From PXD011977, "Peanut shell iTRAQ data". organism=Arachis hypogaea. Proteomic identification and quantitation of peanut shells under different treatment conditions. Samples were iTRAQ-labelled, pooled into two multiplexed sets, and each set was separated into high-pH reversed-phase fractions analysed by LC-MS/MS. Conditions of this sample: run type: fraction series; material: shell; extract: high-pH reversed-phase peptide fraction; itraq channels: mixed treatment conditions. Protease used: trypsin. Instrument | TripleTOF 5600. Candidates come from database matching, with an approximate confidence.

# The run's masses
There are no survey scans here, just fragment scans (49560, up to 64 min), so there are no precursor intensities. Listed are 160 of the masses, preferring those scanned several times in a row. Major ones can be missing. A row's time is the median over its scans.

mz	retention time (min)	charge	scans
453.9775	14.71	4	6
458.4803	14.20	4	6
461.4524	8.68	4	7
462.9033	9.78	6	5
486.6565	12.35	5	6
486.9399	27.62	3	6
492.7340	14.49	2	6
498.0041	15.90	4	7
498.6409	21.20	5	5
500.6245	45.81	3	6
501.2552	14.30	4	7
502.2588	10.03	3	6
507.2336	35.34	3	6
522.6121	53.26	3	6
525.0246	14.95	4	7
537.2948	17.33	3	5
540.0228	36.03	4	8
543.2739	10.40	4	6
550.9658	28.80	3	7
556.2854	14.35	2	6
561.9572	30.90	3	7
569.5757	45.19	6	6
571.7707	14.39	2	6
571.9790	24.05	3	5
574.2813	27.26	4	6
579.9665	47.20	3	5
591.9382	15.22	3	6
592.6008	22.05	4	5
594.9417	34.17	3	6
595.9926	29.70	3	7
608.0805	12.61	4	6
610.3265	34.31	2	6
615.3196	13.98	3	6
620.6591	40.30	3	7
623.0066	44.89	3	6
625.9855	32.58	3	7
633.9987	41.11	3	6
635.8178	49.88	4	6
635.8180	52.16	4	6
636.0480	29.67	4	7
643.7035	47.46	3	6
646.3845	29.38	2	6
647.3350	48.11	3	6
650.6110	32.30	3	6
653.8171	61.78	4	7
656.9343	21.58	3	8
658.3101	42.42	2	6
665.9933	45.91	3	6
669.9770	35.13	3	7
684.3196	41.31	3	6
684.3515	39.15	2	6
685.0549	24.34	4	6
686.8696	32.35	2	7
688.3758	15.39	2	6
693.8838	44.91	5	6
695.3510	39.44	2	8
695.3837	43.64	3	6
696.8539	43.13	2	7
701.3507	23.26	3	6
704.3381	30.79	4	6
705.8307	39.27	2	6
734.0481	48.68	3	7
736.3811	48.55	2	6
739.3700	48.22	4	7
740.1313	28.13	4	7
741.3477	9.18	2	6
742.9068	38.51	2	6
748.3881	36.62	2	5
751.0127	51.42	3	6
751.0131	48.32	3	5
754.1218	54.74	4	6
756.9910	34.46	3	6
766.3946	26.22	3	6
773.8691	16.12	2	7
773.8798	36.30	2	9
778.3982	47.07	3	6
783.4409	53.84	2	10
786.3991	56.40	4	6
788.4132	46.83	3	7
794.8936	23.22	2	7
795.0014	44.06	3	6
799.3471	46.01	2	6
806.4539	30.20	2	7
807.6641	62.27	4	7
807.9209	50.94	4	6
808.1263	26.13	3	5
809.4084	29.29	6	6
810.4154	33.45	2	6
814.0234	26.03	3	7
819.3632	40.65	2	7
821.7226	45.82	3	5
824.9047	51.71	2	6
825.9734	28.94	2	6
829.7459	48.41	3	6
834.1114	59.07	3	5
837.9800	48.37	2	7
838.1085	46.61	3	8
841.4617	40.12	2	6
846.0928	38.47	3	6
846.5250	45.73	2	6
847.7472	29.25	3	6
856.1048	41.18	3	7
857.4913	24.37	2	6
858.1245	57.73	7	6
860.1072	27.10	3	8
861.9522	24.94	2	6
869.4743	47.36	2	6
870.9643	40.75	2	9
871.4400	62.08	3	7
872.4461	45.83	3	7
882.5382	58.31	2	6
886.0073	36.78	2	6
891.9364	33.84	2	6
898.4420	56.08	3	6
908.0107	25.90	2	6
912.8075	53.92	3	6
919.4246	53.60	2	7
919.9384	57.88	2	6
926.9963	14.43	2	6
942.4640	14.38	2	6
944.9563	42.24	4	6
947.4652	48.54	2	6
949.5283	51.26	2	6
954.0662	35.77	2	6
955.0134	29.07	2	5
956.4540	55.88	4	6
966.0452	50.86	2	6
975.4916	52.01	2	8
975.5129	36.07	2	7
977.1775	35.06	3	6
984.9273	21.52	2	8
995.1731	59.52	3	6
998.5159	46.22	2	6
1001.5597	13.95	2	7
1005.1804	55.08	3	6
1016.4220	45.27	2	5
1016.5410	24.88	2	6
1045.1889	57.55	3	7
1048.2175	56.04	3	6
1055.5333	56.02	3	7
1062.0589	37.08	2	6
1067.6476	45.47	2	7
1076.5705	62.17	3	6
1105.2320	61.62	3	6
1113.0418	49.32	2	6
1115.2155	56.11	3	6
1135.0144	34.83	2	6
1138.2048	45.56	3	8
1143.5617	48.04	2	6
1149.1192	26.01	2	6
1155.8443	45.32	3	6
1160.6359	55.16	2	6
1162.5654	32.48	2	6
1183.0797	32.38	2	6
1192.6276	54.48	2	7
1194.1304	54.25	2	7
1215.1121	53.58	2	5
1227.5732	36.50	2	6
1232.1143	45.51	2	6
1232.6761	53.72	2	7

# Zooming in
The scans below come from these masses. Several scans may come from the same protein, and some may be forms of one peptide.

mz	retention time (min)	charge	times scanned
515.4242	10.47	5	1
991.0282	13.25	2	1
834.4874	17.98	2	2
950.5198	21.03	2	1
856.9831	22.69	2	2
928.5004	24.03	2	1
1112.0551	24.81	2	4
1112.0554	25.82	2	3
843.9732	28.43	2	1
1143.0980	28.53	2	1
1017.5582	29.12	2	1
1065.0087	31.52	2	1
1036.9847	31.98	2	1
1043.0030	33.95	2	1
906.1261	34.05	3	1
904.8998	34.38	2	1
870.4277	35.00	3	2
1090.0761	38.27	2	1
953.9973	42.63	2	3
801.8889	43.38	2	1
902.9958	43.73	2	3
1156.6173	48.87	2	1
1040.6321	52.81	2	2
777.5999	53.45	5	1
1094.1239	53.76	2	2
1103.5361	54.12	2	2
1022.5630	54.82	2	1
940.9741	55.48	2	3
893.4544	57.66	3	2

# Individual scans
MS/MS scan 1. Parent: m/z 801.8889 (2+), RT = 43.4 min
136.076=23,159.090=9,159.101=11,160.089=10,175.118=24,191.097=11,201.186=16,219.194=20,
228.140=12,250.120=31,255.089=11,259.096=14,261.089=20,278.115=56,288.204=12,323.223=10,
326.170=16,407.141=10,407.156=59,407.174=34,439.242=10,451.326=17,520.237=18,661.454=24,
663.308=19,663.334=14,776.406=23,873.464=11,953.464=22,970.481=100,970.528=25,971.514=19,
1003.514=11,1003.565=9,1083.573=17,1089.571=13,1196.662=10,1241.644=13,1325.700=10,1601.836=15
Peaks accounted for: y1 +R (175.118); y2 +I (288.204); y6 (776.406); y8 +PP (970.481); y9 +I (1083.573); y10 +I (1196.662); y11 +E (1325.700); b2 +NY (278.115); b3 +E (407.156); b4 +I (520.237); y8-17 (953.464); b2-17 (261.089); a2 (250.120); internal-IPPM (439.242); immonium Y (136.076); immonium W (159.090)
Shortlist:
* NYEIIPPMNWGIR | firm
Protein: Band 7 domain-containing protein (Ahy_A02g009817, A0A445EIG7)

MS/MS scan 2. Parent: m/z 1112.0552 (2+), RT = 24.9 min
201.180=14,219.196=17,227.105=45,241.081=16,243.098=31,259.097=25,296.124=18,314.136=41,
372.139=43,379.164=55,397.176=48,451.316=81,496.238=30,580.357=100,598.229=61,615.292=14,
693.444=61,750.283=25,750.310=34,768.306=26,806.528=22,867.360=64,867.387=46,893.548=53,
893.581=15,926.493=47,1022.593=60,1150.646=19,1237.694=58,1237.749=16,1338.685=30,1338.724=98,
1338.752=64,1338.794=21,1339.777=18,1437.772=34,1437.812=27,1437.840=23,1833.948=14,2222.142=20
Peaks accounted for: y1 +K[iTRAQ8plex] (451.316); y2 +E (580.357); y3 +I (693.444); y4 +L (806.528); y5 +S (893.548); y6 +E (1022.593); y7 +Q (1150.646); y8 +S (1237.694); y9 +T (1338.752); y10 +V (1437.812); y14^2 (926.493); b2 +[Acetyl]-AE (243.098); b3 +E (372.139); b5 +PE (598.229); y14-18 (1833.948); b7-18 (768.306); b8-18 (867.360); internal-EP (227.105); internal-EE-18 (241.081); internal-EE (259.097); internal-PES-18 (296.124); internal-PES (314.136); internal-PESTVT (615.292); y9 iso1 (1339.777)
Shortlist:
* [Acetyl]-AEEPESTVTSQESLIEK[iTRAQ8plex] | firm
Protein: Reticulon-like protein (Ahy_A02g009842, A0A445EI82)

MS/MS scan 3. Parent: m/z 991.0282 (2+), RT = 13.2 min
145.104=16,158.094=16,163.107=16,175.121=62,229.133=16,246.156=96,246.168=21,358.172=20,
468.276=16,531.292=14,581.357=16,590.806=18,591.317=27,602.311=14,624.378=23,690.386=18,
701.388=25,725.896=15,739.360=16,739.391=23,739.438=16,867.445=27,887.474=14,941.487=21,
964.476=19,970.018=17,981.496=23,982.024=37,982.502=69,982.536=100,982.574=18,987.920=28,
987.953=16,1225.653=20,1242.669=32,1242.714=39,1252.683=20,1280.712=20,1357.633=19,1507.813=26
Peaks accounted for: y1 +R (175.121); y2 +A (246.156); y5 +GVE (531.292); y6 +A (602.311); y7 +V (701.388); y9 +SV (887.474); y12 +QNI (1242.669); b1 +[iTRAQ8plex]-Y (468.276); b2 +R (624.378); b3 +D (739.391); b4 +Q (867.445); b5 +N (981.496); b7^2 +IS (591.317); b8 +V (1280.712); b9^2 +V (690.386); b10^2 +A (725.896); b11 +G (1507.813); y1-17 (158.094); y2-17 (229.133); y3-17 (358.172); y10-18 (982.574); y12-17 (1225.653); b5-17 (964.476); a8 (1252.683); p-18^2 (982.024); p-17^2 (982.536)
Shortlist:
* [iTRAQ8plex]-YRDQNISVVAGVEAR | firm
Protein: adenine phosphoribosyltransferase (Ahy_A07g033117, A0A445C8I1)

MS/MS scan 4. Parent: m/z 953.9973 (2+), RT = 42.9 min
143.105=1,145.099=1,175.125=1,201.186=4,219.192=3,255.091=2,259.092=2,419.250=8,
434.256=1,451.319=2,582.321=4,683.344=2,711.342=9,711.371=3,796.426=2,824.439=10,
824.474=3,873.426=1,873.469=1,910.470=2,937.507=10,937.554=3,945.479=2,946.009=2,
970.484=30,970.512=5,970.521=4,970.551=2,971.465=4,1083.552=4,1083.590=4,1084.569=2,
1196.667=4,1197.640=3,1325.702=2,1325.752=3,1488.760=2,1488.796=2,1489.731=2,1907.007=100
Relative to scan 1, this peptide measures about 304.22 Da heavier. Recurring here: scan 1's y1, y8, y9, y10 and y11. Shifted by that mass: scan 1's b2 to 582.321, b3 to 711.371, b4 to 824.439.
Peaks accounted for: y1 +R (175.125); y7 (873.426); y8 +P (970.484); y9 +I (1083.590); y10 +I (1196.667); y11 +E (1325.702); y12 +Y (1488.760); b1 +[iTRAQ8plex]-N (419.250); b2 +Y (582.321); b3 +E (711.371); b4 +I (824.439); b5 +I (937.507); a3 (683.344); p-17^2 (945.479); p (1907.007)
Shortlist:
* [iTRAQ8plex]-NYEIIPPMNWGIR | firm
Protein: Band 7 domain-containing protein (Ahy_A02g009817, A0A445EIG7)

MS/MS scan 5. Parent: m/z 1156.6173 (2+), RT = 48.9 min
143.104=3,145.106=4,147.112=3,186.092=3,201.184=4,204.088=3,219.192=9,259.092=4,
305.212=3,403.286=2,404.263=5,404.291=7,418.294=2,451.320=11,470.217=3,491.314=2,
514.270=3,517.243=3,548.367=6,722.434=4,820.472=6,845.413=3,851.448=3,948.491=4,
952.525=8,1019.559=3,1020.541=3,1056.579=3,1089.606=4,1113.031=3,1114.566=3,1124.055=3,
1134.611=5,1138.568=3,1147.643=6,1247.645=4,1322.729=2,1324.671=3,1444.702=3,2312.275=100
Peaks accounted for: y1 +K[iTRAQ8plex] (451.320); y4 +AAE (722.434); y5 +E (851.448); y6 +T (952.525); b1 +[iTRAQ8plex]-V (404.291); b2 +S (491.314); b5 +LSE (820.472); b7 +AE (1020.541); b8 +N (1134.611); b9 +L (1247.645); p-18^2 (1147.643); p (2312.275); cleaved tag (305.212)
Shortlist:
* [iTRAQ8plex]-VSLSEAENLITEAAEK[iTRAQ8plex] | firm
Protein: 2-hydroxyacyl-CoA lyase (Ahy_B05g074426, A0A444YYV3)

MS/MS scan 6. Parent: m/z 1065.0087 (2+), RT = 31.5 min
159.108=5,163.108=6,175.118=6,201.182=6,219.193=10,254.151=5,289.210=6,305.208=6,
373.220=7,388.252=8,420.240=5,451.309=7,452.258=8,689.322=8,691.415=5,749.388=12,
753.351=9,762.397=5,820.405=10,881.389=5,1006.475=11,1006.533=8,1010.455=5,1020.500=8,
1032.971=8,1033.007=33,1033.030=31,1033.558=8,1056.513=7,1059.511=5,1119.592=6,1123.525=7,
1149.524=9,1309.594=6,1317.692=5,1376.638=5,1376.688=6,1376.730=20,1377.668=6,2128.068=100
Peaks accounted for: y1 +R (175.118); y7 (749.388); y8 +A (820.405); y9 +W (1006.533); y10 +I (1119.592); y12 +QE (1376.688); b1 +[iTRAQ8plex]-M[Oxidation] (452.258); b4 +EGD (753.351); b5 +Q (881.389); b6 +E (1010.455); b7 +I (1123.525); b8 +W (1309.594); b7-64 (1059.511); p-64^2 (1033.007); p-17^2 (1056.513); cleaved tag (305.208); y12 iso1 (1377.668)
Shortlist:
* [iTRAQ8plex]-M[Oxidation]EGDQEIWAGPLSGYR | firm
Protein: Alpha-galactosidase (Ahy_A04g018690, A0A445DEB0)

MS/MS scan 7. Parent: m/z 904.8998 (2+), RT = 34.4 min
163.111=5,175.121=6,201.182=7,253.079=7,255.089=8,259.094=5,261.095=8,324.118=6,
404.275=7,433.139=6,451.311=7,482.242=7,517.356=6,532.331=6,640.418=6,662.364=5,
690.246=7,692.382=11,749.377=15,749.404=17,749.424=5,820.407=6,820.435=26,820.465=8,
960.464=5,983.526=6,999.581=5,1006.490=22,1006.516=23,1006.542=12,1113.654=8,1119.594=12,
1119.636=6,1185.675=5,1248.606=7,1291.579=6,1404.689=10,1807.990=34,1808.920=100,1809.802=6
Relative to scan 6, this peptide measures about 320.22 Da lighter. Shared peaks include scan 6's y1, y7, y9 and y10. Shifted by that mass: scan 6's b4 to 433.139, b6 to 690.246.
Peaks accounted for: y1 +R (175.121); y4 +SGY (482.242); y6 +PL (692.382); y7 +G (749.404); y8 +A (820.435); y9 +W (1006.516); y10 +I (1119.594); b2 +ME (261.095); b4 +GD (433.139); b6 +QE (690.246)
Shortlist:
* MEGDQEIWAGPLSGYR | firm
Protein: Alpha-galactosidase (Ahy_A04g018690, A0A445DEB0)

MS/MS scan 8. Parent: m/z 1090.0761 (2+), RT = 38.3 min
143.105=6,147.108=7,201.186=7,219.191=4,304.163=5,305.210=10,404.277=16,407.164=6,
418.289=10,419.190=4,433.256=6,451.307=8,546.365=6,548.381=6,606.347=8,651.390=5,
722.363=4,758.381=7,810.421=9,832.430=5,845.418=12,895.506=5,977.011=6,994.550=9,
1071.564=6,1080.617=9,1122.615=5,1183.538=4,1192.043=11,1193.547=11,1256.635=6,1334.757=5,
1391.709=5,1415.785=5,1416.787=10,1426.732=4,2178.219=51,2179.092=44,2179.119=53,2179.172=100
Peaks accounted for: y7 (758.381); y8 +S (845.418); y12 (1256.635); y14 +GL (1426.732); b1 +[iTRAQ8plex]-V (404.277); b3 +SD (606.347); b5 +FG (810.421); b7 +LA (994.550); b8 +Q (1122.615); b10 +LV (1334.757); p (2179.172); cleaved tag (305.210)
Shortlist:
* [iTRAQ8plex]-VSDFGLAQLVSPSSTPNR | firm
Protein: Protein kinase domain-containing protein (Ahy_B05g075458, A0A444Z1B0)

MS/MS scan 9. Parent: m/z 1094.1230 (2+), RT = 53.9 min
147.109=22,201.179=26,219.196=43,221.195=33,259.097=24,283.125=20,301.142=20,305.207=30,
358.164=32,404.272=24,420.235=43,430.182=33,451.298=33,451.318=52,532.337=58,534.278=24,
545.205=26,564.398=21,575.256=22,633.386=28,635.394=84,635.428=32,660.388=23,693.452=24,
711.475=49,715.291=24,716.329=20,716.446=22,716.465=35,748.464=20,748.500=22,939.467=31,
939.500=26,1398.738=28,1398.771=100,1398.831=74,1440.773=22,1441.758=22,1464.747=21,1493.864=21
Peaks accounted for: y1 +K[iTRAQ8plex] (451.318); y3 +LE (693.452); b3 +[iTRAQ8plex]-AGV (532.337); b12 (1493.864); cleaved tag (305.207)
Shortlist:
* [iTRAQ8plex]-AGVVLSLASIYDLEK[iTRAQ8plex] as its M+1 isotope | tentative
Protein: Amine oxidase (Ahy_B01g055824, A0A445AXA0), if the peptide is right

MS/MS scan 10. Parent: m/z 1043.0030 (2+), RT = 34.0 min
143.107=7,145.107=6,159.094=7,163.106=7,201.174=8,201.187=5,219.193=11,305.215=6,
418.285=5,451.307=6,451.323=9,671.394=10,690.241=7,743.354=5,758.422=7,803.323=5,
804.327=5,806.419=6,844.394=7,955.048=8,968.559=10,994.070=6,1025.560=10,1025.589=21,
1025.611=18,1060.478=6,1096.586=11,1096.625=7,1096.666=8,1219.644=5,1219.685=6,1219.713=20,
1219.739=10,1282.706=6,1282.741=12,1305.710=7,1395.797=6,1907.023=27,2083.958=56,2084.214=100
Peaks accounted for: y1 +K[iTRAQ8plex] (451.323); y3 +GY (671.394); y4 +S (758.422); y6 +PL (968.559); y7 +G (1025.589); y8 +A (1096.625); y9 +W (1282.706); y10 +I (1395.797); b6 (690.241); b7 +I (803.323); immonium W (159.094); cleaved tag (305.215)
Shortlist:
* MEGDQEIWAGPLSGYK[iTRAQ8plex] | firm
Protein: a variant or close relative of Alpha-galactosidase (Ahy_A04g018690, A0A445DEB0)

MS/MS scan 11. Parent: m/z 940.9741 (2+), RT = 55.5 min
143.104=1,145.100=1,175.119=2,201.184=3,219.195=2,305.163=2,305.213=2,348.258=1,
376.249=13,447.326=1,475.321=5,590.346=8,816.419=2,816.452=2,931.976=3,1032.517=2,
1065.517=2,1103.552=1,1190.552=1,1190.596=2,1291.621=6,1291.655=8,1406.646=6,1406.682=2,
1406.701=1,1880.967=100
Peaks accounted for: y1 +R (175.119); y6 (816.452); y8 +SE (1032.517); y9 +A (1103.552); y10 +S (1190.596); y11 +T (1291.621); y12 +D (1406.646); b1 +[iTRAQ8plex]-A (376.249); b2 +V (475.321); b3 +D (590.346); b8 (1065.517); y2-17 (305.163); a1 (348.258); a2 (447.326); p-18^2 (931.976); p (1880.967); cleaved tag (305.213)
Shortlist:
* [iTRAQ8plex]-AVDTSASELFSFFR | firm
Protein: a variant or close relative of Pyruvate dehydrogenase E1 component subunit alpha (Ahy_A03g011010, A0A444ZV61)

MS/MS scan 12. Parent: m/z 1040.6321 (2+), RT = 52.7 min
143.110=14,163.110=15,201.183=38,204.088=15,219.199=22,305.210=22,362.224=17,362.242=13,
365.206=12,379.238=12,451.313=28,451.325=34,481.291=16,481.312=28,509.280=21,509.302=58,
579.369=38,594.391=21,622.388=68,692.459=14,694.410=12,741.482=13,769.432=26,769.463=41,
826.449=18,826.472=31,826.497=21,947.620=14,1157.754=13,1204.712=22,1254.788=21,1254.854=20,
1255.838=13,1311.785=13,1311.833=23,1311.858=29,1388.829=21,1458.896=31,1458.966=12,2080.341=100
Peaks accounted for: y1 +K[iTRAQ8plex] (451.313); y3 +GA (579.369); y4 +I (692.459); y7 +ALA (947.620); y9 +PI (1157.754); y10 +P (1254.788); y11 +G (1311.833); y12 +F (1458.896); b1 +[iTRAQ8plex]-G (362.242); b2 +F (509.302); b3 +I (622.388); b4 +F (769.463); b5 +G (826.472); b9 (1204.712); b11 +LA (1388.829); a2 (481.312); a3 (594.391); internal-PPIA (379.238); cleaved tag (305.210)
Shortlist:
* [iTRAQ8plex]-GFIFGPPIALAIGAK[iTRAQ8plex] | firm
Protein: adenine phosphoribosyltransferase (Ahy_A07g033117, A0A445C8I1)

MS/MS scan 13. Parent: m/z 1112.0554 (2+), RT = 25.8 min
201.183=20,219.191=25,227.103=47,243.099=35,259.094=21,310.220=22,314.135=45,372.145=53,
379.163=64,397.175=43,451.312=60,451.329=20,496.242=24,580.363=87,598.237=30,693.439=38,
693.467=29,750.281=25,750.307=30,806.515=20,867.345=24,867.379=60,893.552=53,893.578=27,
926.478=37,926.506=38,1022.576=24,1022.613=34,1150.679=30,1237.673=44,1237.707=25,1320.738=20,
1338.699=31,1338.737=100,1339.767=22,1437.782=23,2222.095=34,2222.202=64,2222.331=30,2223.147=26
Same precursor as scan 2. Shared peaks include that scan's y3, y4, y5, y6, y8, y9, y10 and y14^2.
Peaks accounted for: y1 +K[iTRAQ8plex] (451.312); y2 +E (580.363); y3 +I (693.439); y4 +L (806.515); y5 +S (893.552); y6 +E (1022.613); y7 +Q (1150.679); y8 +S (1237.707); y9 +T (1338.737); y10 +V (1437.782); y14^2 (926.506); b2 +[Acetyl]-AE (243.099); b3 +E (372.145); b5 +PE (598.237); y9-18 (1320.738); b8-18 (867.379); p (2223.147); internal-EP (227.103); internal-EE (259.094); internal-PES (314.135)
Shortlist:
* [Acetyl]-AEEPESTVTSQESLIEK[iTRAQ8plex] | firm
Protein: Reticulon-like protein (Ahy_A02g009842, A0A445EI82)

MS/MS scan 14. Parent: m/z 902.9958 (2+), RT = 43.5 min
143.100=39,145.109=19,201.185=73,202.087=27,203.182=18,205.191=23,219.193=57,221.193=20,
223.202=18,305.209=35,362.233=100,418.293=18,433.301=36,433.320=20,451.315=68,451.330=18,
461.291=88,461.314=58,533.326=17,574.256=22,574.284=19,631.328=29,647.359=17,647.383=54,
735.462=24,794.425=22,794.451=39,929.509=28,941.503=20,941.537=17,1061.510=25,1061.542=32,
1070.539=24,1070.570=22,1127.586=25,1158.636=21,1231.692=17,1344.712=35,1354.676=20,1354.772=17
Peaks accounted for: y1 +K[iTRAQ8plex] (451.315); y4 +GLN (735.462); y7 +FFE (1158.636); y8 +W (1344.712); b1 +[iTRAQ8plex]-G (362.233); b2 +V (461.314); b3 +W (647.383); b4 +F (794.451); b5 +F (941.503); b6 +E (1070.570); b7 +G (1127.586); b9 +LN (1354.676); a2 (433.301); cleaved tag (305.209)
Shortlist:
* [iTRAQ8plex]-GVWFFEGLNK[iTRAQ8plex] | firm
Protein: Alpha/beta hydrolase fold-3 domain-containing protein (Ahy_B05g078600, A0A444Z7K0)

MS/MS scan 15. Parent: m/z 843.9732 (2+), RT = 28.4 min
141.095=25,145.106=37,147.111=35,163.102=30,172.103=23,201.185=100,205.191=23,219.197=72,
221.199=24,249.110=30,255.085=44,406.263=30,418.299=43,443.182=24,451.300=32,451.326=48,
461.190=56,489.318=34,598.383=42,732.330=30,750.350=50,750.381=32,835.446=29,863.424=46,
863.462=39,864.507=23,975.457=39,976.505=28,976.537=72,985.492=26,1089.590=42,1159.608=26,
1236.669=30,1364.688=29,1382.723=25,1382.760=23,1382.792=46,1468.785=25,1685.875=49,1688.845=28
Peaks accounted for: y1 +K[iTRAQ8plex] (451.326); y2 +F (598.383); b1 +[iTRAQ8plex]-T (406.263); b4 +DDN (750.350); b5 +I (863.424); b6 +L (976.537); b7 +L (1089.590); b8 +F (1236.669); b4-18 (732.330); p-17^2 (835.446)
Shortlist:
* [iTRAQ8plex]-TDDNILLFK[iTRAQ8plex] | firm
Protein: Prolyl endopeptidase (Ahy_B09g099617, A0A444XV98)

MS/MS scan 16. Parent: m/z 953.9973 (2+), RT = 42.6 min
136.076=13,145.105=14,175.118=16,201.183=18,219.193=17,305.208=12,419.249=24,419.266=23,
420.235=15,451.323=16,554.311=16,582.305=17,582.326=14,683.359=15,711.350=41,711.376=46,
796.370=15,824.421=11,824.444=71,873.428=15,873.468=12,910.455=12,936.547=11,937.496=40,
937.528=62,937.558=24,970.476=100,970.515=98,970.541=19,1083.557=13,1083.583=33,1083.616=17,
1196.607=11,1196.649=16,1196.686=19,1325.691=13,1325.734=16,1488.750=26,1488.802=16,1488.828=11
The same precursor as scan 4 and at about the same time. Recurring here: scan 4's b5, y1, y7, y8, y9, y10, y11 and y12.
Peaks accounted for: y1 +R (175.118); y7 (873.428); y8 +P (970.476); y9 +I (1083.583); y10 +I (1196.649); y11 +E (1325.691); y12 +Y (1488.750); b1 +[iTRAQ8plex]-N (419.249); b2 +Y (582.326); b3 +E (711.350); b4 +I (824.444); b5 +I (937.528); a2 (554.311); a3 (683.359); immonium Y (136.076); cleaved tag (305.208)
Shortlist:
* [iTRAQ8plex]-NYEIIPPMNWGIR | firm
Protein: Band 7 domain-containing protein (Ahy_A02g009817, A0A445EIG7)

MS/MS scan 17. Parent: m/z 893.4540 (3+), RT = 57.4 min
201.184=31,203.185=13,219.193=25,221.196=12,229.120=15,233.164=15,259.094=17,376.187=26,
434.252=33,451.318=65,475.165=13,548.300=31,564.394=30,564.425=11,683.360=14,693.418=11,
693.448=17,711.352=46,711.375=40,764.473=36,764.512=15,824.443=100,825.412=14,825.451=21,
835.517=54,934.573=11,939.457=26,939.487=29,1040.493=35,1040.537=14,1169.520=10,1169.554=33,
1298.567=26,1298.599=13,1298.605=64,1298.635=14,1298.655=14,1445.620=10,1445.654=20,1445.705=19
Peaks accounted for: y1 +K[iTRAQ8plex] (451.318); y2 +L (564.394); y3 +E (693.448); y4 +A (764.473); y5 +A (835.517); y6 +V (934.573); b1 +[iTRAQ8plex]-E (434.252); b2 +N (548.300); b3 +Y (711.352); b4 +L (824.443); b5 +N[Deamidated] (939.487); b6 +T (1040.537); b7 +E (1169.554); b8 +E (1298.605); b9 +F (1445.654); a3 (683.360); internal-LN[Deamidated] (229.120); internal-EE (259.094); internal-FID (376.187); internal-N[Deamidated]TEE (475.165); b4 iso1 (825.451)
Shortlist:
* [iTRAQ8plex]-ENYLN[Deamidated]TEEFIDAVAAELK[iTRAQ8plex] | firm
Protein: Isocitrate dehydrogenase [NADP] (Ahy_A07g032256, A0A444YCA5)

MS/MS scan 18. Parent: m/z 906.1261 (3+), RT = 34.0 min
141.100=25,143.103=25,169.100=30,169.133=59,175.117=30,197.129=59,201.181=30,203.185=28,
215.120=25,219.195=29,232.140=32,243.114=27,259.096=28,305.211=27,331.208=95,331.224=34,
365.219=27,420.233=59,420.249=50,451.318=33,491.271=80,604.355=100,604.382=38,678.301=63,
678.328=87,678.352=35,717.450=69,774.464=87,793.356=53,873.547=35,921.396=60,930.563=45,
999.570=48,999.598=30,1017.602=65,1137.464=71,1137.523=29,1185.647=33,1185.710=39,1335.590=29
Peaks accounted for: y1 +R (175.117); y2 +G (232.140); y3 +V (331.208); y6 +TMD (678.328); y7 +N[Deamidated] (793.356); y9 +GA (921.396); y11 +SE (1137.464); y13 +VV (1335.590); b1 +[iTRAQ8plex]-D (420.233); b2 +A (491.271); b3 +I (604.355); b4 +L (717.450); b5 +G (774.464); b6 +V (873.547); b7 +G (930.563); b8 +S (1017.602); b10 +PA (1185.647); y2-17 (215.120); b8-18 (999.570); internal-PA-28 (141.100); internal-PA (169.100); internal-PV-28 (169.133); internal-PV (197.129); internal-PAPV (365.219); cleaved tag (305.211)
Shortlist:
* [iTRAQ8plex]-DAILGVGSPAPVVVSEGAN[Deamidated]TMDVGR | firm
Protein: 2-hydroxyacyl-CoA lyase (Ahy_B05g074426, A0A444YYV3)

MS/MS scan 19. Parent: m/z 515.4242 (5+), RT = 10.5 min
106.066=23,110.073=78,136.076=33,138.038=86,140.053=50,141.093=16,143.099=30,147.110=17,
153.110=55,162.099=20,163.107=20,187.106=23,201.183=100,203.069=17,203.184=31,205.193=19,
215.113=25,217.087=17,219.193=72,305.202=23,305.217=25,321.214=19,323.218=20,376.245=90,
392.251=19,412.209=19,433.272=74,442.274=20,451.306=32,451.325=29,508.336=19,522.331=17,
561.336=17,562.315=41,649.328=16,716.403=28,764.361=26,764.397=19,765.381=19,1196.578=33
Peaks accounted for: none made
Shortlist: no peptide assigned

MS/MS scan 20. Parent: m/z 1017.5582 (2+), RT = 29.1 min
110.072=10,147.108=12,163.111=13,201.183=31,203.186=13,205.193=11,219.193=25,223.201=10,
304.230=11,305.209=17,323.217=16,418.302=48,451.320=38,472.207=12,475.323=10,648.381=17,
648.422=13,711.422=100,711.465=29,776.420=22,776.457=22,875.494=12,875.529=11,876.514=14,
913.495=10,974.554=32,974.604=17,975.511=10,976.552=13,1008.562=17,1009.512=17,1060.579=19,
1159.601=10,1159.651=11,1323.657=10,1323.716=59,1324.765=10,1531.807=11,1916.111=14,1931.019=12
Peaks accounted for: y1 +K[iTRAQ8plex] (451.320); y3 +PY (711.422); y5 +SD (913.495); y6 +F (1060.579); y7 +V (1159.651); b1 +[iTRAQ8plex]-L (418.302); b3 +TE (648.381); b4 +Q (776.457); b5 +V (875.529); b6 +V (974.604); b9 +FSD (1323.716); p-18^2 (1008.562)
Shortlist:
* [iTRAQ8plex]-LTEQVVFSDPYK[iTRAQ8plex] | firm
Protein: Aminoglycoside phosphotransferase domain-containing protein (Ahy_A03g012085, A0A445DSI0)

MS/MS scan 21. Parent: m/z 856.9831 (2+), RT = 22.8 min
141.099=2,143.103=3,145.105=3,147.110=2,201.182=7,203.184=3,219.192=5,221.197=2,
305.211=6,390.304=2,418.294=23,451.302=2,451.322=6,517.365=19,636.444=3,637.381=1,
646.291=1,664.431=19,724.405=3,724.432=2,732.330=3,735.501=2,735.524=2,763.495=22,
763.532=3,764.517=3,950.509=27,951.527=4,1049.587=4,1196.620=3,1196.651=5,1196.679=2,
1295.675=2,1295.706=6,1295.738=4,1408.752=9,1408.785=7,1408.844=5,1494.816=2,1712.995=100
Peaks accounted for: y1 +K[iTRAQ8plex] (451.322); y3 +GE (637.381); y4 +S (724.405); y6 +PE (950.509); y7 +V (1049.587); y8 +F (1196.651); y9 +V (1295.706); b1 +[iTRAQ8plex]-L (418.294); b2 +V (517.365); b3 +F (664.431); b4 +V (763.495); a1 (390.304); a3 (636.444); a4 (735.501); p (1712.995); cleaved tag (305.211); y6 iso1 (951.527)
Shortlist:
* [iTRAQ8plex]-LVFVPESGEK[iTRAQ8plex] | firm
Protein: Isocitrate dehydrogenase [NADP] (Ahy_A07g032256, A0A444YCA5)

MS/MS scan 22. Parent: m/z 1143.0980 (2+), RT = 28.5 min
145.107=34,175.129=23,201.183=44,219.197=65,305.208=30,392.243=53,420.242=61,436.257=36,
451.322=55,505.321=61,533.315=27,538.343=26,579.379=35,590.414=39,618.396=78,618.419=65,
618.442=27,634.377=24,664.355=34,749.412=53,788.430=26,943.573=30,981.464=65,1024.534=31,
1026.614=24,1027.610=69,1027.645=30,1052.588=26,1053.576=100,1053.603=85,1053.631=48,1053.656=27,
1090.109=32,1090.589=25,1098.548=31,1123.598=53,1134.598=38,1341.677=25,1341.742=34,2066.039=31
Peaks accounted for: y1 +K[iTRAQ8plex] (451.322); y3 +GA (579.379); b1 +[iTRAQ8plex]-D (420.242); b3 +LT (634.377); b4 +D (749.412); b6 +FQ (1024.534); b7 +V (1123.598); a1 (392.243); p-17^2 (1134.598)
Shortlist:
* [iTRAQ8plex]-DLTDFQVQEYYGAK[iTRAQ8plex] | firm
Protein: Uncharacterized protein (Ahy_B10g104691, A0A444X690)

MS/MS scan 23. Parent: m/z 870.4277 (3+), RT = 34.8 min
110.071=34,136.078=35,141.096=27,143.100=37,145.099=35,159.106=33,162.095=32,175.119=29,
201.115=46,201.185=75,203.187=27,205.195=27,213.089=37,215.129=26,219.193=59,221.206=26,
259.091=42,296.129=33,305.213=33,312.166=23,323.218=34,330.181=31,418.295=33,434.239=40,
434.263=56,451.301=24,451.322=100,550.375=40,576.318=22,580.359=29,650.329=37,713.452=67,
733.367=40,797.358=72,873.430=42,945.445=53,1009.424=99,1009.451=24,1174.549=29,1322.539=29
Peaks accounted for: y1 +K[iTRAQ8plex] (451.322); y2 +V (550.375); y3 +Y (713.452); b1 +[iTRAQ8plex]-E (434.263); b3 +SE (650.329); b4 +M[Oxidation] (797.358); b6 +PD (1009.451); b9 +PSE (1322.539); b4-64 (733.367); b6-64 (945.445); immonium Y (136.078); cleaved tag (305.213)
Shortlist:
* [iTRAQ8plex]-ESEM[Oxidation]PDPSELFTNVYVK[iTRAQ8plex] | firm
Protein: Pyruvate dehydrogenase E1 component subunit alpha (Ahy_A03g011010, A0A444ZV61)

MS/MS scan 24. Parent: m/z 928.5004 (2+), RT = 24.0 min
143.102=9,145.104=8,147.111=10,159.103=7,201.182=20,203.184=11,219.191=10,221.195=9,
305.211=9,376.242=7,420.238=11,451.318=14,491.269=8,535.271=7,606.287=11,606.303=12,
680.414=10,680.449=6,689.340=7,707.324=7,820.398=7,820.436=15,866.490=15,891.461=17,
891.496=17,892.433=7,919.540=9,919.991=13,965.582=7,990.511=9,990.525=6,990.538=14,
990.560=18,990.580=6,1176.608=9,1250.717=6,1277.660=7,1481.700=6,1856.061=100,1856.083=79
Peaks accounted for: y1 +K[iTRAQ8plex] (451.318); y3 +TQ (680.414); y4 +W (866.490); y5 +V (965.582); y8 +TLA (1250.717); b2 +[iTRAQ8plex]-GE (491.269); b3 +D (606.303); b4 +T (707.324); b5 +L (820.436); b6 +A (891.461); b7 +V (990.538); b8 +W (1176.608); b9 +T (1277.660); b4-18 (689.340); p-18^2 (919.540); p-17^2 (919.991); cleaved tag (305.211)
Shortlist:
* [iTRAQ8plex]-GEDTLAVWTQK[iTRAQ8plex] | firm
Protein: Amine oxidase (Ahy_B01g055824, A0A445AXA0)

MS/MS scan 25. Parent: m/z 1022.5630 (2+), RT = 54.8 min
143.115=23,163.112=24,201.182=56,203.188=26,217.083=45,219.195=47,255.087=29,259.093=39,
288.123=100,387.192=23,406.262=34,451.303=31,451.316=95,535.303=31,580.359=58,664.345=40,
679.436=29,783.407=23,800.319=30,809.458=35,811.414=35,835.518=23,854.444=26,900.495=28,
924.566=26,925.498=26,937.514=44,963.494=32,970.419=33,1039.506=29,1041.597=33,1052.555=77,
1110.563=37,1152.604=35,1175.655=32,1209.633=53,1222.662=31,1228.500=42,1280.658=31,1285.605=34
Relative to scan 17, this peptide measures about 634.23 Da lighter. Recurring here: scan 17's y1 and y5. Moved by the same mass: scan 17's b9 to 811.414 (b4 here).
Peaks accounted for: y1 +K[iTRAQ8plex] (451.316); y5 (835.518); b1 +[iTRAQ8plex]-T (406.262); b2 +E (535.303); b3 +E (664.345); b4 +F (811.414); b7 +IDA (1110.563); b8 +V (1209.633); b9 +A (1280.658); a4 (783.407)
Shortlist:
* [iTRAQ8plex]-TEEFIDAVAAELK[iTRAQ8plex] | firm
Protein: Isocitrate dehydrogenase [NADP] (Ahy_A07g032256, A0A444YCA5)

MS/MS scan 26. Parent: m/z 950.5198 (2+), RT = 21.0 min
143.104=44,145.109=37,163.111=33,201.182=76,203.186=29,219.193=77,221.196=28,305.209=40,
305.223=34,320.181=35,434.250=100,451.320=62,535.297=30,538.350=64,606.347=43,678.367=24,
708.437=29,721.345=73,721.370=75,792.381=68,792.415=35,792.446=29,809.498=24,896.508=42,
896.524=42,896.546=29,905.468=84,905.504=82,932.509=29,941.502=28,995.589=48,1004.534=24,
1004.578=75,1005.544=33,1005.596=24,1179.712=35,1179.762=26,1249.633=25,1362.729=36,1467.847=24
Peaks accounted for: y1 +K[iTRAQ8plex] (451.320); y2 +S (538.350); y4 +GL (708.437); y5 +T (809.498); y6 +S (896.524); y7 +V (995.589); y9 +AL (1179.712); b1 +[iTRAQ8plex]-E (434.250); b2 +T (535.297); b3 +A (606.347); b4 +D (721.370); b5 +A (792.415); b6 +L (905.504); b7 +V (1004.578); b10 +STG (1249.633); b11 +L (1362.729); y5-17 (792.446); p-18^2 (941.502); cleaved tag (305.209); b7 iso1 (1005.596)
Shortlist:
* [iTRAQ8plex]-ETADALVSTGLSK[iTRAQ8plex] | firm
Protein: Alpha-galactosidase (Ahy_A04g018690, A0A445DEB0)

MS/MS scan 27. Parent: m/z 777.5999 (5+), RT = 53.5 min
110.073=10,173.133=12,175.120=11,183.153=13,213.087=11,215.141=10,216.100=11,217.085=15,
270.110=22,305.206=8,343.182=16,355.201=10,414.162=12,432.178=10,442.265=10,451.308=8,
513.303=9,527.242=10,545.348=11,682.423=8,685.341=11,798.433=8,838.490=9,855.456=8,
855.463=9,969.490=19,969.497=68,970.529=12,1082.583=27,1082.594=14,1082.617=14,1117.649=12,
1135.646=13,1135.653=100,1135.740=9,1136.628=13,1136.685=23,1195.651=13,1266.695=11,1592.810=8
Peaks accounted for: y1 +R (175.120); y5 (545.348); y6 +H (682.423); y8 +GV (838.490); y11 +PLS (1135.653); b1 +[iTRAQ8plex]-H (442.265); b2 +A (513.303); b4 +GD (685.341); b4^2 (343.182); b5 +L (798.433); b6 +G (855.463); b7 +N (969.497); b8 +I (1082.594); b9 +L (1195.651); b10 +A (1266.695); b14 (1592.810); y11-18 (1117.649); internal-PD (213.087); internal-IT (215.141); internal-SQ (216.100); internal-GPD (270.110); internal-PLSG (355.201); immonium H (110.073); cleaved tag (305.206)
Shortlist:
* [iTRAQ8plex]-HAGDLGNILAGPDGVAEISITDSQIPLSGVHSILGR | good
Protein: Superoxide dismutase [Cu-Zn] (Ahy_B10g106154, A0A444XAB7)

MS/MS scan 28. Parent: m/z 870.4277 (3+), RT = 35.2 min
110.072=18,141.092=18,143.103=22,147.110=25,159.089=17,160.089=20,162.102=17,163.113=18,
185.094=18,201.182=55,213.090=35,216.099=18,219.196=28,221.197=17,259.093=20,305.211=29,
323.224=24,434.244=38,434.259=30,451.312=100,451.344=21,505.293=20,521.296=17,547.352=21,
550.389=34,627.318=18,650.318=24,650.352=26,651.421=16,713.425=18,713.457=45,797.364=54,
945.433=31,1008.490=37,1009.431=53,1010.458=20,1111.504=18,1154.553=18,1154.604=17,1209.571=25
Same precursor as scan 23 and at about the same time. Recurring here: that scan's b1, b3, b4, b6, y1, y2 and y3.
Peaks accounted for: y1 +K[iTRAQ8plex] (451.312); y2 +V (550.389); y3 +Y (713.457); b1 +[iTRAQ8plex]-E (434.259); b2 +S (521.296); b3 +E (650.318); b4 +M[Oxidation] (797.364); b6 +PD (1009.431); y6-18^2 (505.293); cleaved tag (305.211)
Shortlist:
* [iTRAQ8plex]-ESEM[Oxidation]PDPSELFTNVYVK[iTRAQ8plex] | firm
Protein: Pyruvate dehydrogenase E1 component subunit alpha (Ahy_A03g011010, A0A444ZV61)

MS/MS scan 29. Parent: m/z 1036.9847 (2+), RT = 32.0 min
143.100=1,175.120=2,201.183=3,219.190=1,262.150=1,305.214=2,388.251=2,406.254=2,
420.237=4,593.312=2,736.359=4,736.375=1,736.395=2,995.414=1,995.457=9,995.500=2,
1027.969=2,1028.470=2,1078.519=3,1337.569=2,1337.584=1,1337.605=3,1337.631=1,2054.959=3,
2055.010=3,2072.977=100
Peaks accounted for: y1 +R (175.120); y2 +S (262.150); y5 +SMI (593.312); y8 +SWE (995.457); y11 +IND (1337.605); b1 +[iTRAQ8plex]-T (406.254); b4 +TND (736.375); b7 +IND (1078.519); p-18^2 (1027.969); p-17^2 (1028.470); p (2072.977); cleaved tag (305.214)
Shortlist:
* [iTRAQ8plex]-TTNDINDSWESMISR | good
Protein: Alpha-galactosidase (Ahy_A04g018690, A0A445DEB0)

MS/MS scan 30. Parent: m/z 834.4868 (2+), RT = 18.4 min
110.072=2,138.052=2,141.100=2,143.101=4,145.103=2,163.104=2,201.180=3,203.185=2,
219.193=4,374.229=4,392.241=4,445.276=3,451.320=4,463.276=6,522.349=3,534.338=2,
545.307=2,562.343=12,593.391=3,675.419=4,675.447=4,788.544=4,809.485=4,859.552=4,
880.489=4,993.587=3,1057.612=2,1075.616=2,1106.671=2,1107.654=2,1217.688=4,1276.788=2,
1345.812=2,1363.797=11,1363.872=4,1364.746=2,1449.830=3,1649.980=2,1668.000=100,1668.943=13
Peaks accounted for: y1 +K[iTRAQ8plex] (451.320); y2 +A (522.349); y3 +A (593.391); y5 +SE (809.485); y6 +A (880.489); y7 +L (993.587); y8 +I (1106.671); y10 +AV (1276.788); b1 +[iTRAQ8plex]-S (392.241); b2 +A (463.276); b3 +V (562.343); b4 +I (675.447); b5 +L (788.544); b6 +A (859.552); b8 +SE (1075.616); b10 +AA (1217.688); y8-17^2 (545.307); b2-18 (445.276); b8-18 (1057.612); a3 (534.338); p (1668.000)
Shortlist:
* [iTRAQ8plex]-SAVILASEAAK[iTRAQ8plex] | firm
Protein: Band 7 domain-containing protein (Ahy_A02g009817, A0A445EIG7)

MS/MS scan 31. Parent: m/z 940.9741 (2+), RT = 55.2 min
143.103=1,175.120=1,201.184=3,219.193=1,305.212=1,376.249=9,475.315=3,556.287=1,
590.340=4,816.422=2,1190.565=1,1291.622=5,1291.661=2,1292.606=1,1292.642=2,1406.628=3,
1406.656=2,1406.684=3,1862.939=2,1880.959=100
Same precursor as scan 11 and at about the same time. Shared peaks include that scan's b1, b2, b3, y1, y11 and y12.
Peaks accounted for: y1 +R (175.120); y4 +SFF (556.287); y6 +LF (816.422); y10 (1190.565); y11 +T (1291.622); y12 +D (1406.656); b1 +[iTRAQ8plex]-A (376.249); b2 +V (475.315); b3 +D (590.340); p (1880.959); cleaved tag (305.212); y11 iso1 (1292.606); y11 iso1 (1292.642)
Shortlist:
* [iTRAQ8plex]-AVDTSASELFSFFR | firm
Protein: a variant or close relative of Pyruvate dehydrogenase E1 component subunit alpha (Ahy_A03g011010, A0A444ZV61)

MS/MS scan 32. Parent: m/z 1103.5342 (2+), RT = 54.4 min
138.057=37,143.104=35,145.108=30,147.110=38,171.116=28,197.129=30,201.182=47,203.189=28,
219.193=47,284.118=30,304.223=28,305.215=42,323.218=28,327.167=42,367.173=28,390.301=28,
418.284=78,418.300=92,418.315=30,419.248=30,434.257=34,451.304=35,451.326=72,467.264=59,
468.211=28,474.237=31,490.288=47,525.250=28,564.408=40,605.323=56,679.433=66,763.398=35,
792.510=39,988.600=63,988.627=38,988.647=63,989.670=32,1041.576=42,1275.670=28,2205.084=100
Peaks accounted for: y4 (605.323); b1 +[iTRAQ8plex]-N (419.248); b2 +A (490.288); b4 +IC[Carbamidomethyl] (763.398); cleaved tag (305.215)
Shortlist:
* [iTRAQ8plex]-NAIC[Carbamidomethyl]VFEQYGDIMWR | good
Protein: Amine oxidase (Ahy_B01g055824, A0A445AXA0)

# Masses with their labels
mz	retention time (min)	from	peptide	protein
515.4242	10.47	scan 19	unknown	-
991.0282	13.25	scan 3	[iTRAQ8plex]-YRDQNISVVAGVEAR	adenine phosphoribosyltransferase (A0A445C8I1)
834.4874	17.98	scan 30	[iTRAQ8plex]-SAVILASEAAK[iTRAQ8plex]	Band 7 domain-containing protein (A0A445EIG7)
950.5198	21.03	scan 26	[iTRAQ8plex]-ETADALVSTGLSK[iTRAQ8plex]	Alpha-galactosidase (A0A445DEB0)
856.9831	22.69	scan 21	[iTRAQ8plex]-LVFVPESGEK[iTRAQ8plex]	Isocitrate dehydrogenase [NADP] (A0A444YCA5)
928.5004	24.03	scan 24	[iTRAQ8plex]-GEDTLAVWTQK[iTRAQ8plex]	Amine oxidase (A0A445AXA0)
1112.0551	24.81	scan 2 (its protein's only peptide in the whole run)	[Acetyl]-AEEPESTVTSQESLIEK[iTRAQ8plex]	Reticulon-like protein (A0A445EI82) (rests on one peptide)
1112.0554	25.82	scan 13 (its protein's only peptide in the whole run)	[Acetyl]-AEEPESTVTSQESLIEK[iTRAQ8plex]	Reticulon-like protein (A0A445EI82) (rests on one peptide)
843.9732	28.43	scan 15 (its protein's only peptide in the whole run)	[iTRAQ8plex]-TDDNILLFK[iTRAQ8plex]	Prolyl endopeptidase (A0A444XV98) (rests on one peptide)
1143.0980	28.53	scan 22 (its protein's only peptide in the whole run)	[iTRAQ8plex]-DLTDFQVQEYYGAK[iTRAQ8plex]	Uncharacterized protein (A0A444X690) (rests on one peptide)
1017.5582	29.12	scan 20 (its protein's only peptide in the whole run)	[iTRAQ8plex]-LTEQVVFSDPYK[iTRAQ8plex]	Aminoglycoside phosphotransferase domain-containing protein (A0A445DSI0) (rests on one peptide)
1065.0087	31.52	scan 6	[iTRAQ8plex]-M[Oxidation]EGDQEIWAGPLSGYR	Alpha-galactosidase (A0A445DEB0)
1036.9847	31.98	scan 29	[iTRAQ8plex]-TTNDINDSWESMISR	Alpha-galactosidase (A0A445DEB0)
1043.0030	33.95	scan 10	MEGDQEIWAGPLSGYK[iTRAQ8plex]	a variant or close relative of Alpha-galactosidase (A0A445DEB0)
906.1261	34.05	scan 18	[iTRAQ8plex]-DAILGVGSPAPVVVSEGAN[Deamidated]TMDVGR	2-hydroxyacyl-CoA lyase (A0A444YYV3)
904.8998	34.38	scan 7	MEGDQEIWAGPLSGYR	Alpha-galactosidase (A0A445DEB0)
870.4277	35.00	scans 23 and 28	[iTRAQ8plex]-ESEM[Oxidation]PDPSELFTNVYVK[iTRAQ8plex]	Pyruvate dehydrogenase E1 component subunit alpha (A0A444ZV61)
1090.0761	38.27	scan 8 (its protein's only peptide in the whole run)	[iTRAQ8plex]-VSDFGLAQLVSPSSTPNR	Protein kinase domain-containing protein (A0A444Z1B0) (rests on one peptide)
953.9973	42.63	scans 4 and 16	[iTRAQ8plex]-NYEIIPPMNWGIR	Band 7 domain-containing protein (A0A445EIG7)
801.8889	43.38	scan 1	NYEIIPPMNWGIR	Band 7 domain-containing protein (A0A445EIG7)
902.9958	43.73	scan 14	[iTRAQ8plex]-GVWFFEGLNK[iTRAQ8plex]	Alpha/beta hydrolase fold-3 domain-containing protein (A0A444Z7K0)
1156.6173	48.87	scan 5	[iTRAQ8plex]-VSLSEAENLITEAAEK[iTRAQ8plex]	2-hydroxyacyl-CoA lyase (A0A444YYV3)
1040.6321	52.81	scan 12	[iTRAQ8plex]-GFIFGPPIALAIGAK[iTRAQ8plex]	adenine phosphoribosyltransferase (A0A445C8I1)
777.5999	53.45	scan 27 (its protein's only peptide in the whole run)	[iTRAQ8plex]-HAGDLGNILAGPDGVAEISITDSQIPLSGVHSILGR	Superoxide dismutase [Cu-Zn] (A0A444XAB7) (rests on one peptide)
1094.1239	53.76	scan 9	[iTRAQ8plex]-AGVVLSLASIYDLEK[iTRAQ8plex] as its M+1 isotope (uncertain)	Amine oxidase (A0A445AXA0), if the peptide is right
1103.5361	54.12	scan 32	[iTRAQ8plex]-NAIC[Carbamidomethyl]VFEQYGDIMWR	Amine oxidase (A0A445AXA0)
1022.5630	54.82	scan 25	[iTRAQ8plex]-TEEFIDAVAAELK[iTRAQ8plex]	Isocitrate dehydrogenase [NADP] (A0A444YCA5)
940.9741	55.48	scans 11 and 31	[iTRAQ8plex]-AVDTSASELFSFFR	a variant or close relative of Pyruvate dehydrogenase E1 component subunit alpha (A0A444ZV61)
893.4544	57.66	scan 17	[iTRAQ8plex]-ENYLN[Deamidated]TEEFIDAVAAELK[iTRAQ8plex]	Isocitrate dehydrogenase [NADP] (A0A444YCA5)

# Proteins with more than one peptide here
- Scans 1, 4, 16 and 30: 2 peptides of Band 7 domain-containing protein (Ahy_A02g009817, A0A445EIG7). These scans cover residues 57-69 and 270-280 of its 412 residues.
- Scans 3 and 12: 2 peptides of adenine phosphoribosyltransferase (Ahy_A07g033117, A0A445C8I1). These scans cover residues 144-173 of its 327 residues.
- Scans 5 and 18: 2 peptides of 2-hydroxyacyl-CoA lyase (Ahy_B05g074426, A0A444YYV3). These scans cover residues 170-185 and 386-410 of its 570 residues.
- Scans 6, 7, 10, 26 and 29: 4 peptides of Alpha-galactosidase (Ahy_A04g018690, A0A445DEB0) or of its close relatives.
- Scans 11, 23, 28 and 31: 2 peptides of Pyruvate dehydrogenase E1 component subunit alpha (Ahy_A03g011010, A0A444ZV61) or of its close relatives.
- Scans 17, 21 and 25: 3 peptides of Isocitrate dehydrogenase [NADP] (Ahy_A07g032256, A0A444YCA5). These scans cover residues 156-165 and 389-406 of its 411 residues.
- Scans 24 and 32: 2 peptides of Amine oxidase (Ahy_B01g055824, A0A445AXA0). These scans cover residues 367-381 and 599-609 of its 674 residues. Scan 9 may belong here too.